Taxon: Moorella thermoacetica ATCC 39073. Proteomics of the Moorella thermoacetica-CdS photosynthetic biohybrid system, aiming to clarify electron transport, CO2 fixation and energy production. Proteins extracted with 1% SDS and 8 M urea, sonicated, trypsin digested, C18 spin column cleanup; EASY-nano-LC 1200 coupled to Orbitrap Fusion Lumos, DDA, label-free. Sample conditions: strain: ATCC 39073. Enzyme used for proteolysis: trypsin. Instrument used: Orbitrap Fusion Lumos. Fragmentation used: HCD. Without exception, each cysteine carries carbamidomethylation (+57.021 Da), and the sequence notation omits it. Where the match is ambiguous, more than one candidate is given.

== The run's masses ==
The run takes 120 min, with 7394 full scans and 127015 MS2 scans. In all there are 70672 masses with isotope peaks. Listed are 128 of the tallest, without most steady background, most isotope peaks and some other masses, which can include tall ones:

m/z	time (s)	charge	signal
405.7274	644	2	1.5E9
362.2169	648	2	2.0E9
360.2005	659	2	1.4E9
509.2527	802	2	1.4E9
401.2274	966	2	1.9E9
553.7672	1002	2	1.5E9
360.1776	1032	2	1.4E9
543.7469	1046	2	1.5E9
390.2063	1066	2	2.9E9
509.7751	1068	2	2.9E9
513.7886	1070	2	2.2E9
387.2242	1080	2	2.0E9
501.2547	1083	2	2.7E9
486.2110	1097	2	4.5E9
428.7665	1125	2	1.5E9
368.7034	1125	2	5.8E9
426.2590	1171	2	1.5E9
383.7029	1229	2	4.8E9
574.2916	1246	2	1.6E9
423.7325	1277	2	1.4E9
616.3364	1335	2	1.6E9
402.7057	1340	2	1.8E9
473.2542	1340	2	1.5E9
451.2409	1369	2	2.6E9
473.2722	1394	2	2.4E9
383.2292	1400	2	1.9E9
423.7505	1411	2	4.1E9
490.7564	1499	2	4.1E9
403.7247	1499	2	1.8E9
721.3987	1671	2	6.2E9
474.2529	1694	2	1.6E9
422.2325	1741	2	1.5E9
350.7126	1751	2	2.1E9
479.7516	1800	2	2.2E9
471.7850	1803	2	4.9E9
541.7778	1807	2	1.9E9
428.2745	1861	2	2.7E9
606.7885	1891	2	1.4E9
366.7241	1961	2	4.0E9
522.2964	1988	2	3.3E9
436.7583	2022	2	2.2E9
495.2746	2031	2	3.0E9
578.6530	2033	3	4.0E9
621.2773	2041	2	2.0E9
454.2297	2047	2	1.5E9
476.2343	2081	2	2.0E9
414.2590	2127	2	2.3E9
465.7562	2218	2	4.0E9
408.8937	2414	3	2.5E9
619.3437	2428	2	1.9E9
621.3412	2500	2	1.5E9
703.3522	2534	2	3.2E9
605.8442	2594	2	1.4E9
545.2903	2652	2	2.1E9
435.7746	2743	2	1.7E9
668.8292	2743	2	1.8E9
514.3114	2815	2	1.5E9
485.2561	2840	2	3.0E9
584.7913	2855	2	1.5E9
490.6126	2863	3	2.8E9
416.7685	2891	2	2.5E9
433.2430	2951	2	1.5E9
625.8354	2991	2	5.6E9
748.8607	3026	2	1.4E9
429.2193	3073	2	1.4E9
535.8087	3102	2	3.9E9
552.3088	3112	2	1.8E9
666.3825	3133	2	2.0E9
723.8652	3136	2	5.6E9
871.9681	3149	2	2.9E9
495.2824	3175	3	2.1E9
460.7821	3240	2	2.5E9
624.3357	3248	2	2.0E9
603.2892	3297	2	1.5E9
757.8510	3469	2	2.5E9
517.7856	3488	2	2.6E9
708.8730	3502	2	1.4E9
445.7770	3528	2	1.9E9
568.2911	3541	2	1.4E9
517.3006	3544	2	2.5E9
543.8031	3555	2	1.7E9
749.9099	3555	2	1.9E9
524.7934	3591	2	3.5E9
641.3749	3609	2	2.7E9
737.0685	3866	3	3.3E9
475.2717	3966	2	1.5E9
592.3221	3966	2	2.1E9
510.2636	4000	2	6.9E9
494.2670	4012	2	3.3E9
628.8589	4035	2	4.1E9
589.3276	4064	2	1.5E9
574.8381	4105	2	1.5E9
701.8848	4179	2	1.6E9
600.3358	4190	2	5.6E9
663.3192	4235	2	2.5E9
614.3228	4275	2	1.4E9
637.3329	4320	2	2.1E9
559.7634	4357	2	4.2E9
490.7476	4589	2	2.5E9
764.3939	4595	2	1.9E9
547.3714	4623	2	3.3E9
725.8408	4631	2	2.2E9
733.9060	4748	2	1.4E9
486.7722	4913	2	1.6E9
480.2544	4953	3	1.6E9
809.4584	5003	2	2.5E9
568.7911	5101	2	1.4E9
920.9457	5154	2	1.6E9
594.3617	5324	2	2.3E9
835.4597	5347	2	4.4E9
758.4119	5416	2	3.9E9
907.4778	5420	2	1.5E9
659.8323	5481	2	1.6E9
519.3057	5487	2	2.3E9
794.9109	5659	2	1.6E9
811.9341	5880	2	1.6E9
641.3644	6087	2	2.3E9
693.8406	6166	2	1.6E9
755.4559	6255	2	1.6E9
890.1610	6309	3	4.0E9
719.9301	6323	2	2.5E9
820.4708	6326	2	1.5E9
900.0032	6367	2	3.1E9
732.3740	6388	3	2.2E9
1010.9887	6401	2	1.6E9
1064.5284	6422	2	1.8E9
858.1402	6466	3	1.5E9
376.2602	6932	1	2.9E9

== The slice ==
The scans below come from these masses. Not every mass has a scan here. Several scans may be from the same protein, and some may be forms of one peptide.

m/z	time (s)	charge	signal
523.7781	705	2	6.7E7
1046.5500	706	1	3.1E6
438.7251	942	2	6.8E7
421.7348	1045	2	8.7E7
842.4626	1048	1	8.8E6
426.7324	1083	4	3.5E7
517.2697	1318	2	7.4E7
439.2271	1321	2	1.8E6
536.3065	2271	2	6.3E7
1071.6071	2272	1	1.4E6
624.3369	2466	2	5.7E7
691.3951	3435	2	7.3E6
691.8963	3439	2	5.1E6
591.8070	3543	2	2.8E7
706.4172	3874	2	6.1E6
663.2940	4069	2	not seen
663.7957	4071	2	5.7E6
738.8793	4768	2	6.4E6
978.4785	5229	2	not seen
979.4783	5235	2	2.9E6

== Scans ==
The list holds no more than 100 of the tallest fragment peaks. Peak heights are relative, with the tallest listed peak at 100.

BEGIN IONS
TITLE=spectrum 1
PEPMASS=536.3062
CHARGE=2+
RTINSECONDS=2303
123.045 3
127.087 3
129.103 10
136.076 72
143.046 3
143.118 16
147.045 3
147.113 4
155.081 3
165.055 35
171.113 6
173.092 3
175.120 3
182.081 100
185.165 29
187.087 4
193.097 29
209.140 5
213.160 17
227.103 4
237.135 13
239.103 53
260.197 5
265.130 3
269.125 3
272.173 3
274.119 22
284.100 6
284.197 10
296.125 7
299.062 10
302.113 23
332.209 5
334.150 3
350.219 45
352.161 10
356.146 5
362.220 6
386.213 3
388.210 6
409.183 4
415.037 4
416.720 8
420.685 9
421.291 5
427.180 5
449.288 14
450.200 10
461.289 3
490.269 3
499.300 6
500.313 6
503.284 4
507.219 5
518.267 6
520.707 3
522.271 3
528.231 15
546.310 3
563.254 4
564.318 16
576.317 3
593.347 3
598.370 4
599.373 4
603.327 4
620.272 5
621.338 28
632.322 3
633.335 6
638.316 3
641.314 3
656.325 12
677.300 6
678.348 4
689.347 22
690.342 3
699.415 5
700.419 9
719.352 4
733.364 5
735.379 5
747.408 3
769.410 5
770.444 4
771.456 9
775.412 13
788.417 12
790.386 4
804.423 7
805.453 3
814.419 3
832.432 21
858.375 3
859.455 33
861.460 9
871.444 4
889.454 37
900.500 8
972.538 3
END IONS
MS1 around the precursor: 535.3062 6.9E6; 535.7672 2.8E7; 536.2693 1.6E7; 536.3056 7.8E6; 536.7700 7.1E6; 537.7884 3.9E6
Identified fragments: 129.103: y1-H2O, 147.113: y1, 185.165: a2, 213.160: b2, 260.197: y2, 284.197: b3, 503.284: y5, 632.322: y6, 689.347: y7, 788.417: y8, 859.455: y9, 972.538: y10
Peptide: VLAVGEGADLK - 90%
Source protein: Large ribosomal subunit protein bL21 (rplU, Q2RL02)
Apparently also in the isolation window: GIEATVINPR (2+, m/z 535.31): 171.113: b2, 175.120: y1, 272.173: y2, 386.213: y3, 499.300: y4, 598.370: y5, 699.415: y6

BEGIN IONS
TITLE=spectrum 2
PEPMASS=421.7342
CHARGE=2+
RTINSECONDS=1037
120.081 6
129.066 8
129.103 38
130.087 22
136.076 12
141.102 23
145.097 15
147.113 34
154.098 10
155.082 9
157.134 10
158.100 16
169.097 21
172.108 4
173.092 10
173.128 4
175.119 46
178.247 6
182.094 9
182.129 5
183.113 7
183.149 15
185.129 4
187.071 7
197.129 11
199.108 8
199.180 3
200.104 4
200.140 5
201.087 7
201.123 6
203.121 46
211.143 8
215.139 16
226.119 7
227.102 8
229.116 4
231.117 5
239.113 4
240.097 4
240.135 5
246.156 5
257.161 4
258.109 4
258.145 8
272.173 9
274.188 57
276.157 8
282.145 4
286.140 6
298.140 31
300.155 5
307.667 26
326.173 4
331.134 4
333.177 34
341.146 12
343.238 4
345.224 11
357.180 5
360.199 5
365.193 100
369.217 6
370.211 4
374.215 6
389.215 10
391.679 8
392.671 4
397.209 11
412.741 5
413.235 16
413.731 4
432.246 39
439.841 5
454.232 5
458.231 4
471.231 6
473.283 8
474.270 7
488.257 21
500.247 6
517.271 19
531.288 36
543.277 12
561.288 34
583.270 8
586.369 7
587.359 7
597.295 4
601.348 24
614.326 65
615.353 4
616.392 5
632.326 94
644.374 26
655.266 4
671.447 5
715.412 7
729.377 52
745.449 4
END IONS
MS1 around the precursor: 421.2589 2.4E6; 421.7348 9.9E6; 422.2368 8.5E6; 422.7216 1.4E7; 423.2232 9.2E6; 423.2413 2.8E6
Identified fragments: 129.103: y1-H2O, 130.087: y1-NH3, 147.113: y1, 183.149: a2, 211.143: b2, 258.145: y2-H2O, 276.157: y2, 282.145: internal AEV-H2O, 286.140: internal EVG, 298.140: internal PAE, 300.155: internal AEV, 333.177: y3, 357.180: internal AEVG, 365.193: y7++, 397.209: internal PAEV, 432.246: y4, 454.232: internal PAEVG, 543.277: y5-H2O, 561.288: y5, 583.270: internal PAEVGE, 632.326: y6, 729.377: y7
Peptide: LPAEVGEK - 99%
Source protein: Large ribosomal subunit protein bL21 (rplU, Q2RL02)

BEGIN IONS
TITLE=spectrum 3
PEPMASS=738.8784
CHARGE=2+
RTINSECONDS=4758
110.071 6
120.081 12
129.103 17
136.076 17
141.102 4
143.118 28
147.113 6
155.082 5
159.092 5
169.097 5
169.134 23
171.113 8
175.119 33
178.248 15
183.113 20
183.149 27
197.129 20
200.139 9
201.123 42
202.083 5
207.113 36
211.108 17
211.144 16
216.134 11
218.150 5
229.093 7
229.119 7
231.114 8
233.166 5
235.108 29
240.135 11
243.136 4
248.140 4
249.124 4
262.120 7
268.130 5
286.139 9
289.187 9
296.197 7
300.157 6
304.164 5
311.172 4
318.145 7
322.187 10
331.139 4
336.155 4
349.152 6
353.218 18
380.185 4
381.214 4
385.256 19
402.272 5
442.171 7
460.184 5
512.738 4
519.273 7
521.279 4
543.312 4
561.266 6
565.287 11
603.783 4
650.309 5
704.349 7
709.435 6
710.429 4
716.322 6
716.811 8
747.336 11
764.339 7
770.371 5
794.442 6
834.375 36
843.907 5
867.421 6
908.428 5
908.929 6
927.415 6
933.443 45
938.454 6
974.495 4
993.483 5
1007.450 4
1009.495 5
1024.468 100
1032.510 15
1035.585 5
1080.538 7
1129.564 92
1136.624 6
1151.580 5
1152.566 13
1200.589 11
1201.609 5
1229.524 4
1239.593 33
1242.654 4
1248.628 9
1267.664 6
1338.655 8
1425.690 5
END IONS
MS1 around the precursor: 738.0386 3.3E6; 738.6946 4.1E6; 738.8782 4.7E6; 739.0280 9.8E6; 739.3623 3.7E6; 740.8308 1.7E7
Identified fragments: 136.076: immonium Y, 159.092: immonium W, 175.119: y1, 207.113: a2, 235.108: b2, 296.197: internal PVV, 304.164: y2, 561.266: y4, 565.287: y9++, 747.336: y5, 834.375: y6, 933.443: y7, 1032.510: y8, 1129.564: y9, 1242.654: y10
Peptide: AYLPVVSWQEER - 99%
Source protein: Ribosomal protein L11 methyltransferase (prmA, Q2RKY6)
Apparently also in the isolation window: EVGIEFNSVSKPYNMTGWR (3+, m/z 738.69): 229.119: b2, 286.139: b3, 650.309: y5, 927.415: y7, 1024.468: y8, 1152.566: y9, 1239.593: y10, 1338.655: y11, 1425.690: y12

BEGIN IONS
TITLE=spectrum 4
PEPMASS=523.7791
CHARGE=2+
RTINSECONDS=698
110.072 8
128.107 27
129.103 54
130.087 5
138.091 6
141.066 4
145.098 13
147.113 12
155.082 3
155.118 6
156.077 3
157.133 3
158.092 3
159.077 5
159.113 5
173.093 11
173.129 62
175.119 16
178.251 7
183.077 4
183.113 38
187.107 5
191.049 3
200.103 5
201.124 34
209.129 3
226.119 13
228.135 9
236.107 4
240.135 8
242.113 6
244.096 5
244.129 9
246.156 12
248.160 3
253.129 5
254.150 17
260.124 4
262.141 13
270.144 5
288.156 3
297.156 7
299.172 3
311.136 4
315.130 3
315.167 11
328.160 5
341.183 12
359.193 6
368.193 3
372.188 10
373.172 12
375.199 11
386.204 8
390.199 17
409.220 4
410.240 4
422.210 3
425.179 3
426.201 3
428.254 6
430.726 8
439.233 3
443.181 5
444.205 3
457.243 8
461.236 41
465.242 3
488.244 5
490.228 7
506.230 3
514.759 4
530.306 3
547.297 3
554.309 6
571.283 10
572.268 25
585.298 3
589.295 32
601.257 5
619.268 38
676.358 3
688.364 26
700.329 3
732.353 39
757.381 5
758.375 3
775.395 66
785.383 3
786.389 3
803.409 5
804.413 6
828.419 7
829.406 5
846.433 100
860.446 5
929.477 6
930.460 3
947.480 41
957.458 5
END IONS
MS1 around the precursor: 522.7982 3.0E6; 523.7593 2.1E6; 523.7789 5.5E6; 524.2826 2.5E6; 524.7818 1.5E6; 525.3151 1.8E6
Identified fragments: 129.103: y1-H2O, 130.087: y1-NH3, 141.066: internal AS-H2O, 145.098: internal TA-CO, 147.113: y1, 155.082: internal TA-H2O, 159.077: internal AS, 159.113: internal SV-CO, 173.093: internal TA, 173.129: a2, 183.113: b2-H2O, 187.107: internal SV, 200.103: internal QA, 201.124: b2, 228.135: internal VQ, 242.113: internal TAS-H2O, 244.129: y2-H2O, 254.150: b3-H2O, 260.124: internal TAS, 262.141: y2, 299.172: internal VQA, 315.130: internal AQD, 328.160: internal QAQ, 341.183: b4-H2O, 359.193: b4, 372.188: y3-H2O, 373.172: y3-NH3, 386.204: internal ASVQ, 390.199: y3, 444.205: y4-NH3, 461.236: y4, 465.242: y9-H2O++, 571.283: y5-H2O, 572.268: y5-NH3, 589.295: y5, 688.364: y6, 757.381: y7-H2O, 758.375: y7-NH3, 775.395: y7, 828.419: y8-H2O, 829.406: y8-NH3, 846.433: y8, 929.477: y9-H2O, 930.460: y9-NH3, 947.480: y9
Peptide: VTASVQAQDK - 99%
Source protein: Large ribosomal subunit protein bL21 (rplU, Q2RL02)
Apparently also in the isolation window: ADKIEDEAR (2+, m/z 523.76): 175.119: y1, 246.156: y2, 315.167: b3, 375.199: y3, 428.254: b4, 490.228: y4, 619.268: y5, 732.353: y6, 860.446: y7

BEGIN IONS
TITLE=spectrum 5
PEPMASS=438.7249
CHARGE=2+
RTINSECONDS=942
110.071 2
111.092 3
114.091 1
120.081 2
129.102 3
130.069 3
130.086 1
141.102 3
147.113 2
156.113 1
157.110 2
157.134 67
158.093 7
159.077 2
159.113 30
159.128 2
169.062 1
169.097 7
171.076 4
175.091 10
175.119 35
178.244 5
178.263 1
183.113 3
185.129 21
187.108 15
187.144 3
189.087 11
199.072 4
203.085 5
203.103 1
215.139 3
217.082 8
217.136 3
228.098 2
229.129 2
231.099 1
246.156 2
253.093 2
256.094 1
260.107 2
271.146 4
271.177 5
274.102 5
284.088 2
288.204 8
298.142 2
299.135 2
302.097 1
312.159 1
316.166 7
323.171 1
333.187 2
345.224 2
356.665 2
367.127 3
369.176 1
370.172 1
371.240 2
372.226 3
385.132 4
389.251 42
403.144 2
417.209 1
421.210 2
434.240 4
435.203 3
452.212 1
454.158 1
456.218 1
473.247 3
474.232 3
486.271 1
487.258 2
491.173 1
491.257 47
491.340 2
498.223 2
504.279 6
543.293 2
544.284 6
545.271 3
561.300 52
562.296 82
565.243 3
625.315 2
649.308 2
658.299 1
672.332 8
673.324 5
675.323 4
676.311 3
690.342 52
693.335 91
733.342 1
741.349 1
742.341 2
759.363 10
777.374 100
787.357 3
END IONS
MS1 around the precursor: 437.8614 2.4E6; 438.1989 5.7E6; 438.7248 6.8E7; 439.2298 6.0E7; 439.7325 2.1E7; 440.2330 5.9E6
Identified fragments: 157.110: y1-H2O, 158.093: y1-NH3, 159.113: a2, 169.097: b2-H2O, 175.119: y1, 187.108: b2, 187.144: internal TL-CO, 189.087: internal SE-CO, 199.072: internal SE-H2O, 215.139: internal TL, 217.082: internal SE, 256.094: internal SEG-H2O, 271.177: y2-NH3, 274.102: internal SEG, 284.088: internal EGD-H2O, 288.204: y2, 298.142: b3-H2O, 302.097: internal EGD, 371.240: y3-H2O, 372.226: y3-NH3, 389.251: y3, 403.144: internal EGDT, 486.271: y4-H2O, 504.279: y4, 543.293: y5-H2O, 561.300: y5, 672.332: y6-H2O, 690.342: y6, 759.363: y7-H2O, 777.374: y7
Peptide: VSEGDTLR - 99%
Source protein: Large ribosomal subunit protein bL21 (rplU, Q2RL02)
Apparently also in the isolation window: AIMAGTSAR (2+, m/z 439.23): 185.129: b2, 246.156: y2, 333.187: y3, 434.240: y4, 491.257: y5, 562.296: y6, 693.335: y7

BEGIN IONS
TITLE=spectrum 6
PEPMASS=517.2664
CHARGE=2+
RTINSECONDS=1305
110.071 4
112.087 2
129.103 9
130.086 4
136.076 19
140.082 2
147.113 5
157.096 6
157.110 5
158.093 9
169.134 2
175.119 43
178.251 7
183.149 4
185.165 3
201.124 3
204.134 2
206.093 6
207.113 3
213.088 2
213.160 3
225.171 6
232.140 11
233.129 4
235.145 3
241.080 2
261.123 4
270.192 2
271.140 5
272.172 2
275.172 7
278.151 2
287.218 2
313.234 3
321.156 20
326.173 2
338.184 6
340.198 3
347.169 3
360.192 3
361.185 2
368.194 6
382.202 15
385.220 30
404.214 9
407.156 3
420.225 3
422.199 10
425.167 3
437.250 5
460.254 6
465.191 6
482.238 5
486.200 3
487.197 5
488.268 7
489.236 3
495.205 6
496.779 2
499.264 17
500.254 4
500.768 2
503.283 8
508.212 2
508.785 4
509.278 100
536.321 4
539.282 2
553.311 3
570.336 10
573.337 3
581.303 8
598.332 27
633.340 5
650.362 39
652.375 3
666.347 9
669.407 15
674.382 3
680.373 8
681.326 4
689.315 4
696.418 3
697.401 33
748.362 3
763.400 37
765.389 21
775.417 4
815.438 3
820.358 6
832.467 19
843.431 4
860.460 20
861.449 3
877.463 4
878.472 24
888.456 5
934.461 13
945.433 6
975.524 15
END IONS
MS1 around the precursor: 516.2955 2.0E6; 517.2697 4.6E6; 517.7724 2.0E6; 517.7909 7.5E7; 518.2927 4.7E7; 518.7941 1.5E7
Identified fragments: 129.103: a2, 130.086: y1-NH3, 136.076: immonium Y, 147.113: y1, 157.096: b2, 201.124: y2-NH3, 271.140: b3, 275.172: y3, 340.198: a4, 368.194: b4, 382.202: y7++, 404.214: y4, 503.283: y5, 666.347: y6, 763.400: y7, 934.461: y9
Peptide: VGNPYVEGAK - 90%
Source protein: Large ribosomal subunit protein bL21 (rplU, Q2RL02)
Apparently also in the isolation window: RLDNVVYR (2+, m/z 517.79): 175.119: y1, 270.192: b2, 338.184: y2, 385.220: b3, 437.250: y3, 499.264: b4, 536.321: y4, 598.332: b5, 650.362: y5, 697.401: b6, 765.389: y6, 860.460: b7, 878.472: y7

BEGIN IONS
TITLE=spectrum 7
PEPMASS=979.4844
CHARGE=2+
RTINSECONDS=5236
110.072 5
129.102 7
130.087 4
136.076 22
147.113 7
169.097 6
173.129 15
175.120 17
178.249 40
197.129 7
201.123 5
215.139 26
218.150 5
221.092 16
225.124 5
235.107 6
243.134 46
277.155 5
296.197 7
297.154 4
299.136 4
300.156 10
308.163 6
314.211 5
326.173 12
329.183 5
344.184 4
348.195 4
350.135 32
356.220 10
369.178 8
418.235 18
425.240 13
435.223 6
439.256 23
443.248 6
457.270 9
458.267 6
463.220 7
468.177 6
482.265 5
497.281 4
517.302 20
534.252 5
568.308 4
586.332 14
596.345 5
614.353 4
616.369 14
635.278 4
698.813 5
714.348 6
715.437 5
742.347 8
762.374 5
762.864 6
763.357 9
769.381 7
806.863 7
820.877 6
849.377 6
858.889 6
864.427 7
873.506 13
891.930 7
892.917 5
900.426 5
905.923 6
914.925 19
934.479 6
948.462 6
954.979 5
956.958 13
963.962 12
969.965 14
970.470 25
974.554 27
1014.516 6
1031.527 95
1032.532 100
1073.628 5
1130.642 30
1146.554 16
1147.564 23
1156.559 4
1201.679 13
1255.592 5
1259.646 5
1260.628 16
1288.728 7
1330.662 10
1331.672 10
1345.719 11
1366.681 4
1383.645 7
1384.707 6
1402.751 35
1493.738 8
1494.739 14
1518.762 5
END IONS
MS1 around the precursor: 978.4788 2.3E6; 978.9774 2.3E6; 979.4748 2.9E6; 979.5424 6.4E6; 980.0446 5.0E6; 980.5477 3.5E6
Identified fragments: 136.076: immonium Y, 175.120: y1, 221.092: b2, 300.156: internal GEI, 326.173: internal LDP, 350.135: b3, 418.235: y4, 435.223: a4, 463.220: b4, 586.332: y6, 934.479: y9, 969.965: prec-NH3++, 970.470: prec-NH3++ iso1, 1031.527: y10, 1032.532: y10 iso1, 1146.554: y11, 1147.564: y11 iso1, 1259.646: y12, 1330.662: y13, 1331.672: y13 iso1, 1493.738: y14, 1494.739: y14 iso1
Peptide: YGEIYALDPANYPASGVR with an M+2 precursor - 99%
Source protein: Ribosomal protein L11 methyltransferase (prmA, Q2RKY6)

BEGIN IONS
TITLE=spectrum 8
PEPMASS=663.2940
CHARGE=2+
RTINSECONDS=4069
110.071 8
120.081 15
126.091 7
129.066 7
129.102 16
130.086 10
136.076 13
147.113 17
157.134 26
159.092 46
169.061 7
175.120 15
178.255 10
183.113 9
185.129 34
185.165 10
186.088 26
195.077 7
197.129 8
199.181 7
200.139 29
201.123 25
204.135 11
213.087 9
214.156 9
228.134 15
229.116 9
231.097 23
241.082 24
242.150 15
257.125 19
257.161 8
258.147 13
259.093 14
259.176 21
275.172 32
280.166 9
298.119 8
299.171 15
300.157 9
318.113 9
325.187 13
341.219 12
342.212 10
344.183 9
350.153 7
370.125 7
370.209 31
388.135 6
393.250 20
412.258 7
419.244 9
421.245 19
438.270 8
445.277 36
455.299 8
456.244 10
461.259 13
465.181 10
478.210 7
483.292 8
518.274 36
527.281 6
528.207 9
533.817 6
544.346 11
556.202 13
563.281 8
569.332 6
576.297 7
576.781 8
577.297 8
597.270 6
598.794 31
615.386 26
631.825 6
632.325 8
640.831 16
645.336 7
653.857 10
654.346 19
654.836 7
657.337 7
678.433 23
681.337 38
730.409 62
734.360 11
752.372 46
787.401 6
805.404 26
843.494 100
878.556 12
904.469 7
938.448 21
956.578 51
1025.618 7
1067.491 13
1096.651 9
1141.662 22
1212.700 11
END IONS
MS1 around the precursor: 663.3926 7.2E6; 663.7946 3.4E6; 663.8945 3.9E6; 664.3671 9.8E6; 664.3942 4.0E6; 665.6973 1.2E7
Identified fragments: 129.102: y1-H2O, 130.086: y1-NH3, 136.076: immonium Y, 147.113: y1, 159.092: immonium W, 231.097: a2, 241.082: b2-H2O, 257.161: y2-H2O, 258.147: y2-NH3, 259.093: b2, 275.172: y2, 370.125: b3-H2O, 388.135: b3, 478.210: internal WAYG, 518.274: y4, 556.202: b4-H2O, 681.337: y5, 752.372: y6, 938.448: y7, 1067.491: y8
Peptide: EEEWAYGWQK - 99%
Source protein: Ribosomal protein L11 methyltransferase (prmA, Q2RKY6)

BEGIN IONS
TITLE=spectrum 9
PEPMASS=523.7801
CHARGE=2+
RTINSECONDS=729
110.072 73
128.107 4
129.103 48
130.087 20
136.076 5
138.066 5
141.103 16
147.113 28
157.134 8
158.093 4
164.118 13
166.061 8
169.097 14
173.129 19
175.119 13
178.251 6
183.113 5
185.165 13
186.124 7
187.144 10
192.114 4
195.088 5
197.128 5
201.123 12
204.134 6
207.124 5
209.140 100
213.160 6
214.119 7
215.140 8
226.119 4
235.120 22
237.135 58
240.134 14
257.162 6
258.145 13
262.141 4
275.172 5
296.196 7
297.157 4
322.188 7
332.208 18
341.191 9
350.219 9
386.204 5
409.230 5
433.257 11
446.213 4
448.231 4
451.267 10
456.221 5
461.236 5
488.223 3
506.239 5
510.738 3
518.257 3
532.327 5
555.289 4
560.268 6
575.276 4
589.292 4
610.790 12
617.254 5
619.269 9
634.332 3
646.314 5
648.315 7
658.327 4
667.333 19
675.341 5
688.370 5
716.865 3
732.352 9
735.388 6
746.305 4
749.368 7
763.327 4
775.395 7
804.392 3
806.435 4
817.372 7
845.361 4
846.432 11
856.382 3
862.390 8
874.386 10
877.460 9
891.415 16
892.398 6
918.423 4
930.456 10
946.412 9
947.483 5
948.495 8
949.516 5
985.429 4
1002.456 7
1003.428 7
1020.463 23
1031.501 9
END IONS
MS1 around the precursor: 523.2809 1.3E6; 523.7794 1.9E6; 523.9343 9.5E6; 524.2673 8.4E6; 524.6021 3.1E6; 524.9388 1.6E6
The same precursor as scan 4. Recurring here: that scan's y1, y2, y4, y5, y6, y7, y8 and y9.
Identified fragments: 129.103: y1-H2O, 130.087: y1-NH3, 147.113: y1, 173.129: a2, 183.113: b2-H2O, 201.123: b2, 262.141: y2, 461.236: y4, 589.292: y5, 688.370: y6, 775.395: y7, 846.432: y8, 930.456: y9-NH3, 947.483: y9
Peptide: VTASVQAQDK - 90%
Source protein: Large ribosomal subunit protein bL21 (rplU, Q2RL02)

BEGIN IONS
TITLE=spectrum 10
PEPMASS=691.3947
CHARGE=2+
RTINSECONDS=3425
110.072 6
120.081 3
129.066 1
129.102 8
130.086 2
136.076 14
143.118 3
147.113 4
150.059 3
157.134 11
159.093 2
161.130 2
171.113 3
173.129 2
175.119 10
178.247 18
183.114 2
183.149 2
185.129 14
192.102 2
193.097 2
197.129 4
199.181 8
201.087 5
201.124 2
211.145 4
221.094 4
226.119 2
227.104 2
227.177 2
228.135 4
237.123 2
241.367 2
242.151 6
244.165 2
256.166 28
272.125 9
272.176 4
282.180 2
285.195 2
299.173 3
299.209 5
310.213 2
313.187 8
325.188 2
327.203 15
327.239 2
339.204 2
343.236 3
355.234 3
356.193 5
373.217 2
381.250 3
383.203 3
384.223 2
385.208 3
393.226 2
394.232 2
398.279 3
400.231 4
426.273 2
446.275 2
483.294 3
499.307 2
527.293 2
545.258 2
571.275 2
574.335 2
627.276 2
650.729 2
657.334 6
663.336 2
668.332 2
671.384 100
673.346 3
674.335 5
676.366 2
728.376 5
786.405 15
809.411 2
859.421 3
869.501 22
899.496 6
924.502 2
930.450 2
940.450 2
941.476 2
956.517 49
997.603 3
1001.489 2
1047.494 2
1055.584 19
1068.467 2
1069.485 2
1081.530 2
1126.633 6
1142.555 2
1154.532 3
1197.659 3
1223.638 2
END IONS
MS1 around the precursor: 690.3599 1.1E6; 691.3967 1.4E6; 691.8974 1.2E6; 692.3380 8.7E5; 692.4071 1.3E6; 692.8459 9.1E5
Identified fragments: 129.066: internal GA, 143.118: internal AV-CO, 157.134: a2, 171.113: internal AV, 173.129: internal TV-CO, 175.119: y1, 183.114: internal TV-H2O, 185.129: b2, 201.124: internal TV, 226.119: internal PGA, 228.135: internal AVG, 242.151: internal AAV, 256.166: b3, 299.173: internal AAVG, 299.209: a4, 327.203: b4, 355.234: internal LAAV, 385.208: internal VGLD, 398.279: a5, 426.273: b5, 446.275: y4, 483.294: b6, 574.335: y6, 671.384: y7, 786.405: y8, 899.496: y9, 956.517: y10, 1055.584: y11, 1197.659: y13
Peptide: ALAAVGLDPGAATVR - 99%
Source protein: Ribosomal protein L11 methyltransferase (prmA, Q2RKY6)
Apparently also in the isolation window: LTSHLEQMQAAMAGAEPAGR (3+, m/z 690.34): 400.231: y4, 657.334: y7, 809.411: b7, 930.450: y10, 940.450: b8, 1001.489: y11

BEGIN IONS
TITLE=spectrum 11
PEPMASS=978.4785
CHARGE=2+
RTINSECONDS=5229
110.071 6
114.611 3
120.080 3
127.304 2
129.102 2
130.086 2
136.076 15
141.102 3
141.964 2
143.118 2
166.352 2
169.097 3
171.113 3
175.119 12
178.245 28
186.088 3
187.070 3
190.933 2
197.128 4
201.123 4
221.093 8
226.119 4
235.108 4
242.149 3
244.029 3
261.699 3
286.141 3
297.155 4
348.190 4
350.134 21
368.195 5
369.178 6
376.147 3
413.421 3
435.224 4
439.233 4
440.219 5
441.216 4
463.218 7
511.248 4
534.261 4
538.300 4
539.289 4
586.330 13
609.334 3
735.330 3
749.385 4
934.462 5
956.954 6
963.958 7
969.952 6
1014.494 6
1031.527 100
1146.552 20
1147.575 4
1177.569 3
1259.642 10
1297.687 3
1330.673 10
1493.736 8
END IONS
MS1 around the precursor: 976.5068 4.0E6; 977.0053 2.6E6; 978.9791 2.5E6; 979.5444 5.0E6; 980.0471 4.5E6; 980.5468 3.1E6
Identified fragments: 136.076: immonium Y, 141.102: internal PA-CO, 169.097: internal PA, 175.119: y1, 186.088: internal AN, 187.070: internal GE, 221.093: b2, 235.108: internal YA, 348.190: internal IYA, 350.134: b3, 435.224: a4, 463.218: b4, 586.330: y6, 1014.494: y10-NH3, 1031.527: y10, 1146.552: y11, 1259.642: y12, 1330.673: y13, 1493.736: y14
Peptide: YGEIYALDPANYPASGVR - 99%
Source protein: Ribosomal protein L11 methyltransferase (prmA, Q2RKY6)

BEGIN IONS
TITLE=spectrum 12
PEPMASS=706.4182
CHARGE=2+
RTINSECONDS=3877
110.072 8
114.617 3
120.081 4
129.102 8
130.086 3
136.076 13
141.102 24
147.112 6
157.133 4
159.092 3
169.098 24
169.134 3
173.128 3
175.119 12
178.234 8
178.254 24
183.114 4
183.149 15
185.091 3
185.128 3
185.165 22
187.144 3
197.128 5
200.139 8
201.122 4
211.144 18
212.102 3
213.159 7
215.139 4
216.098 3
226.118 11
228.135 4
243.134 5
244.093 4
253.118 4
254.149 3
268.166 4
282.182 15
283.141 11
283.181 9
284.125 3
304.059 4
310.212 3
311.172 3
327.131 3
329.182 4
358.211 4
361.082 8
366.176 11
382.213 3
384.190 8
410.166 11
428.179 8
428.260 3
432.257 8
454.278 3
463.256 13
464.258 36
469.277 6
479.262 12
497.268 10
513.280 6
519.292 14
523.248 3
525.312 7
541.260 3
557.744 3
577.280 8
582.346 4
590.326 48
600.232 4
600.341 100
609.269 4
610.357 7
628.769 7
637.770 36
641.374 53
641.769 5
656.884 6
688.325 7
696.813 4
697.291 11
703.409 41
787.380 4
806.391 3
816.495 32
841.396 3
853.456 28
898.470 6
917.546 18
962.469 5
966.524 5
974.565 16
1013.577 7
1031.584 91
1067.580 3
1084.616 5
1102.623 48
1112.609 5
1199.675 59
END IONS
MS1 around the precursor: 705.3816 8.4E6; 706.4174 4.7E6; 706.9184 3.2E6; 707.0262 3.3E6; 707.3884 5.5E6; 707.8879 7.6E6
Identified fragments: 141.102: internal PA-CO, 157.133: internal IA-CO, 169.098: internal PA, 173.128: internal IS-CO, 175.119: y1, 183.114: internal IS-H2O, 183.149: internal LP-CO, 185.128: internal IA, 185.165: a2, 187.144: internal TL-CO, 197.128: internal TL-H2O, 201.122: internal IS, 211.144: internal LP, 213.159: b2, 215.139: internal TL, 216.098: internal GGT, 226.118: internal PAG, 282.182: internal LPA, 283.141: internal PAGG, 310.212: b3, 329.182: internal GGTL, 358.211: y3-NH3, 384.190: internal PAGGT, 432.257: y4, 519.292: y5, 590.326: y6, 600.341: y13++, 656.884: y14++, 703.409: y7, 816.495: y8, 917.546: y9, 974.565: y10, 1013.577: y11-H2O, 1031.584: y11, 1084.616: y12-H2O, 1102.623: y12, 1199.675: y13
Peptide: VLPAGGTLIASGISR - 99%
Source protein: Ribosomal protein L11 methyltransferase (prmA, Q2RKY6)

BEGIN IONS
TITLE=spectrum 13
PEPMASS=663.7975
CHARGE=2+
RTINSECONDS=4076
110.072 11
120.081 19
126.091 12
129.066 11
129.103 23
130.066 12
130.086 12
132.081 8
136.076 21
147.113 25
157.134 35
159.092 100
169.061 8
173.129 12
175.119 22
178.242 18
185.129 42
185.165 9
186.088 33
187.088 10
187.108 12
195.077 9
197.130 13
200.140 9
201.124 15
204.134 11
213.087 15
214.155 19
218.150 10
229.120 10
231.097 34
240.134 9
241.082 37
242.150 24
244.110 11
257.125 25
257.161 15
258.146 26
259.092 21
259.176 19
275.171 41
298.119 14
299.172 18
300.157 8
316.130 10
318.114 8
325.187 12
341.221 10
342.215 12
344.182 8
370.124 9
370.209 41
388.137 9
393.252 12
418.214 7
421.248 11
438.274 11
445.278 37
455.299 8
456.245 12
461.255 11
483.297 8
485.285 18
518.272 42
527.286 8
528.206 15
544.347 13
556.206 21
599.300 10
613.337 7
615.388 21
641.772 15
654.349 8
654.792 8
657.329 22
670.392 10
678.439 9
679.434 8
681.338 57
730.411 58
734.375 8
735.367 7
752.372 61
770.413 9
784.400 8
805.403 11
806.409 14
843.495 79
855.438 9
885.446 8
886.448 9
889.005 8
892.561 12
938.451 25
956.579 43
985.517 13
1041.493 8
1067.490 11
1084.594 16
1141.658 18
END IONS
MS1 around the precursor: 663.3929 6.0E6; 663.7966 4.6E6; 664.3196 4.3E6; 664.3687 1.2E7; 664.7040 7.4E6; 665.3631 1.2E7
Identified fragments: 129.103: y1-H2O, 130.086: y1-NH3, 136.076: immonium Y, 147.113: y1, 159.092: immonium W, 231.097: a2, 241.082: b2-H2O, 257.161: y2-H2O, 258.146: y2-NH3, 259.092: b2, 275.171: y2, 370.124: b3-H2O, 388.137: b3, 461.255: y3, 518.272: y4, 556.206: b4-H2O, 681.338: y5, 752.372: y6, 938.451: y7, 1067.490: y8
Peptide: EEEWAYGWQK with an M+1 precursor - 99%
Source protein: Ribosomal protein L11 methyltransferase (prmA, Q2RKY6)

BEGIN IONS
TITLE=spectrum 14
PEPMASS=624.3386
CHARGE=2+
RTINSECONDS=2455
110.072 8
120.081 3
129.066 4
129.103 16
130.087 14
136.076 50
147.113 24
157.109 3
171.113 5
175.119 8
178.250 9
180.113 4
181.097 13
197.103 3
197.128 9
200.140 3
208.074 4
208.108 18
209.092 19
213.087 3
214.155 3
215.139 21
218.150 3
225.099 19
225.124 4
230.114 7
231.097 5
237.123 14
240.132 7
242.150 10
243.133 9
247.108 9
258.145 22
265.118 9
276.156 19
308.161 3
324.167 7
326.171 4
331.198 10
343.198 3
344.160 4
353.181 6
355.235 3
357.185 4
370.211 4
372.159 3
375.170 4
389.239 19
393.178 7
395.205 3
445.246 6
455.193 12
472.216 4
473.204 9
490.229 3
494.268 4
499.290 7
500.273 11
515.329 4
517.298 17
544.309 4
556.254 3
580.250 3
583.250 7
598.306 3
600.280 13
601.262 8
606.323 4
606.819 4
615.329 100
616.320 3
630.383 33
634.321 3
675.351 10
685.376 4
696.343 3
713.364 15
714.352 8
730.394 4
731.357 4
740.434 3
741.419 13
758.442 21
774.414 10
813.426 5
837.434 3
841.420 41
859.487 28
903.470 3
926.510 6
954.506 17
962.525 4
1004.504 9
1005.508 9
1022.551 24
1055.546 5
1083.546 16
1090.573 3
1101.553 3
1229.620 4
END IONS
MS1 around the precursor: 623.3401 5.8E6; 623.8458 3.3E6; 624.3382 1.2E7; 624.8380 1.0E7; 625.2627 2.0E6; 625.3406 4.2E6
Identified fragments: 129.103: y1-H2O, 130.087: y1-NH3, 136.076: immonium Y, 147.113: y1, 208.108: b2-H2O, 209.092: b2-NH3, 214.155: internal QL-CO, 230.114: internal TQ, 237.123: internal YT-CO, 242.150: internal QL, 247.108: internal YT-H2O, 258.145: y2-H2O, 265.118: internal YT, 276.156: y2, 343.198: internal TQL, 355.235: internal LQI, 370.211: internal QLQ, 372.159: b3-NH3, 389.239: y3, 393.178: internal YTQ, 472.216: b4-H2O, 473.204: b4-NH3, 490.229: b4, 499.290: y4-H2O, 500.273: y4-NH3, 517.298: y4, 600.280: b5-H2O, 601.262: b5-NH3, 615.329: prec-H2O++, 630.383: y5, 713.364: b6-H2O, 714.352: b6-NH3, 740.434: y6-H2O, 741.419: y6-NH3, 758.442: y6, 841.420: b7-H2O, 859.487: y7, 954.506: b8-H2O, 1022.551: y8, 1083.546: b9-H2O, 1101.553: b9
Peptide: QPYTQLQIEK - 99%
Source protein: Large ribosomal subunit protein bL21 (rplU, Q2RL02)
Apparently also in the isolation window: EITEVMVNPSK (2+, m/z 623.82): 243.133: b2, 331.198: y3, 544.309: y5, 675.351: y6, 774.414: y7, 1004.504: y9

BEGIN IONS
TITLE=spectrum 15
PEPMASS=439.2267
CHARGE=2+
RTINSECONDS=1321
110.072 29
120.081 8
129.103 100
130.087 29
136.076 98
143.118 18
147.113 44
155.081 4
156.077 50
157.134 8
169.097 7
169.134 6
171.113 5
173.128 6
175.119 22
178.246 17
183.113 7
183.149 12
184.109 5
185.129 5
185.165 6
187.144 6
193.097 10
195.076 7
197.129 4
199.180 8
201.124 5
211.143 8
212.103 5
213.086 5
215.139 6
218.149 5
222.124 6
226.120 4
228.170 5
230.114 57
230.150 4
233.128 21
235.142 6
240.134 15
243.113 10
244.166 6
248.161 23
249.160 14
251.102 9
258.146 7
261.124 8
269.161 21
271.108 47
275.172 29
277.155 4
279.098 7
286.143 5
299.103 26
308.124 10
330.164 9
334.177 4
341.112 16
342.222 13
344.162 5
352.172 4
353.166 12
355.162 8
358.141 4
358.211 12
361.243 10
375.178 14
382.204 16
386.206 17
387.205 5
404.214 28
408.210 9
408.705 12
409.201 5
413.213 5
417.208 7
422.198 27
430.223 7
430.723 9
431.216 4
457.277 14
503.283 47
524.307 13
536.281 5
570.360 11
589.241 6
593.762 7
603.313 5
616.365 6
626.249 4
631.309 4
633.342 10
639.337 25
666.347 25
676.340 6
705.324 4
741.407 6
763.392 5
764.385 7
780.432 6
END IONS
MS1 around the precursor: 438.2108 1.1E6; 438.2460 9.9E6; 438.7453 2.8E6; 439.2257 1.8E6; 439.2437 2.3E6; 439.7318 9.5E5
Against scan 6, the neutral mass is about 156.08 Da lighter. The peaks in common include that scan's y1, y3, y4, y5, y6, y7 and y7++.
Identified fragments: 129.103: y1-H2O, 130.087: y1-NH3, 136.076: immonium Y, 147.113: y1, 184.109: a2, 195.076: b2-NH3, 201.124: y2-NH3, 212.103: b2, 218.149: y2, 258.146: y3-NH3, 275.172: y3, 358.141: b3-NH3, 382.204: y7++, 386.206: y4-H2O, 404.214: y4, 430.223: prec-H2O++, 503.283: y5, 666.347: y6, 763.392: y7
Peptide: NPYVEGAK - 99%
Source protein: Large ribosomal subunit protein bL21 (rplU, Q2RL02)

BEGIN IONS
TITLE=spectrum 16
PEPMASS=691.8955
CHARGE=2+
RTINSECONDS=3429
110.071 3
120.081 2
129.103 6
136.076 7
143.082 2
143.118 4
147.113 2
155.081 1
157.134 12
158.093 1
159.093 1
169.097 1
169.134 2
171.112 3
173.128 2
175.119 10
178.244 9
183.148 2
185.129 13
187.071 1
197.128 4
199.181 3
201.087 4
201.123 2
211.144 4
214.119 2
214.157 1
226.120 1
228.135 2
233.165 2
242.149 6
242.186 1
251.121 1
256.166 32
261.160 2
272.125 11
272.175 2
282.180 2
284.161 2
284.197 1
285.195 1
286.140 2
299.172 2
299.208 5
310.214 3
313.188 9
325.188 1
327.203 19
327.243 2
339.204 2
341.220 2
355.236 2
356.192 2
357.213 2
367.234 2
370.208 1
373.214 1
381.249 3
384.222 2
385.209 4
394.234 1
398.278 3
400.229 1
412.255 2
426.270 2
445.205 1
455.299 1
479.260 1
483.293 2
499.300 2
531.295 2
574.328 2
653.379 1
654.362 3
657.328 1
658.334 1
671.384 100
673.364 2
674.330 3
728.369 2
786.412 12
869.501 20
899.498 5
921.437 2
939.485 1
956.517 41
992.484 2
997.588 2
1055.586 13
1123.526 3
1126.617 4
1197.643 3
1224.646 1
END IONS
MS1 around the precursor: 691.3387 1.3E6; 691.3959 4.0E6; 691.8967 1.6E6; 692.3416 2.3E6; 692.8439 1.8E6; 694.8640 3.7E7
Identified fragments: 143.082: internal AA, 143.118: internal AV-CO, 155.081: internal PG, 157.134: a2, 158.093: y1-NH3, 171.112: internal AV, 173.128: internal TV-CO, 175.119: y1, 185.129: b2, 201.123: internal TV, 226.120: internal PGA, 228.135: internal AVG, 242.149: internal AAV, 256.166: b3, 286.140: internal GLD, 299.172: internal AAVG, 299.208: a4, 327.203: b4, 341.220: internal AVGL, 355.236: internal LAAV, 385.209: internal VGLD, 398.278: a5, 426.270: b5, 455.299: a6, 483.293: b6, 499.300: y5-H2O, 574.328: y6, 653.379: y7-H2O, 654.362: y7-NH3, 671.384: y7, 786.412: y8, 899.498: y9, 939.485: y10-NH3, 956.517: y10, 1055.586: y11, 1126.617: y12
Peptide: ALAAVGLDPGAATVR with an M+1 precursor - 99%
Source protein: Ribosomal protein L11 methyltransferase (prmA, Q2RKY6)

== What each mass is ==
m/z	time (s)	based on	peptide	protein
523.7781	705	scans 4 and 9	VTASVQAQDK	rplU
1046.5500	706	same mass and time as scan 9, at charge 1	VTASVQAQDK	rplU
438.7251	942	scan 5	VSEGDTLR	rplU
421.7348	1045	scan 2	LPAEVGEK	rplU
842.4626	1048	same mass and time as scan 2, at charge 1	LPAEVGEK	rplU
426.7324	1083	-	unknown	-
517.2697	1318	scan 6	VGNPYVEGAK	rplU
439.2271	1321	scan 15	NPYVEGAK	rplU
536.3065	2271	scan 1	VLAVGEGADLK	rplU
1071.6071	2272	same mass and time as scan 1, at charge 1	VLAVGEGADLK	rplU
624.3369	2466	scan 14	QPYTQLQIEK	rplU
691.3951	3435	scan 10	ALAAVGLDPGAATVR	prmA
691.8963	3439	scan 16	ALAAVGLDPGAATVR with an M+1 precursor	prmA
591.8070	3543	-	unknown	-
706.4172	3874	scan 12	VLPAGGTLIASGISR	prmA
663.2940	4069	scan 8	EEEWAYGWQK	prmA
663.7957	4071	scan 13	EEEWAYGWQK with an M+1 precursor	prmA
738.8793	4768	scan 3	AYLPVVSWQEER	prmA
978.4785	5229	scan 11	YGEIYALDPANYPASGVR	prmA
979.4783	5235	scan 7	YGEIYALDPANYPASGVR with an M+2 precursor	prmA

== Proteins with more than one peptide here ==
- Scans 1, 2, 4, 5, 6, 9, 14 and 15: 7 peptides of Large ribosomal subunit protein bL21 (rplU, Q2RL02). These scans cover residues 14-21, 25-32, 38-68 and 91-100 of its 104 residues.
- Scans 3, 7, 8, 10, 11, 12, 13 and 16: 5 peptides of Ribosomal protein L11 methyltransferase (prmA, Q2RKY6). These scans cover residues 46-63, 66-77, 87-101, 107-116 and 263-277 of its 318 residues.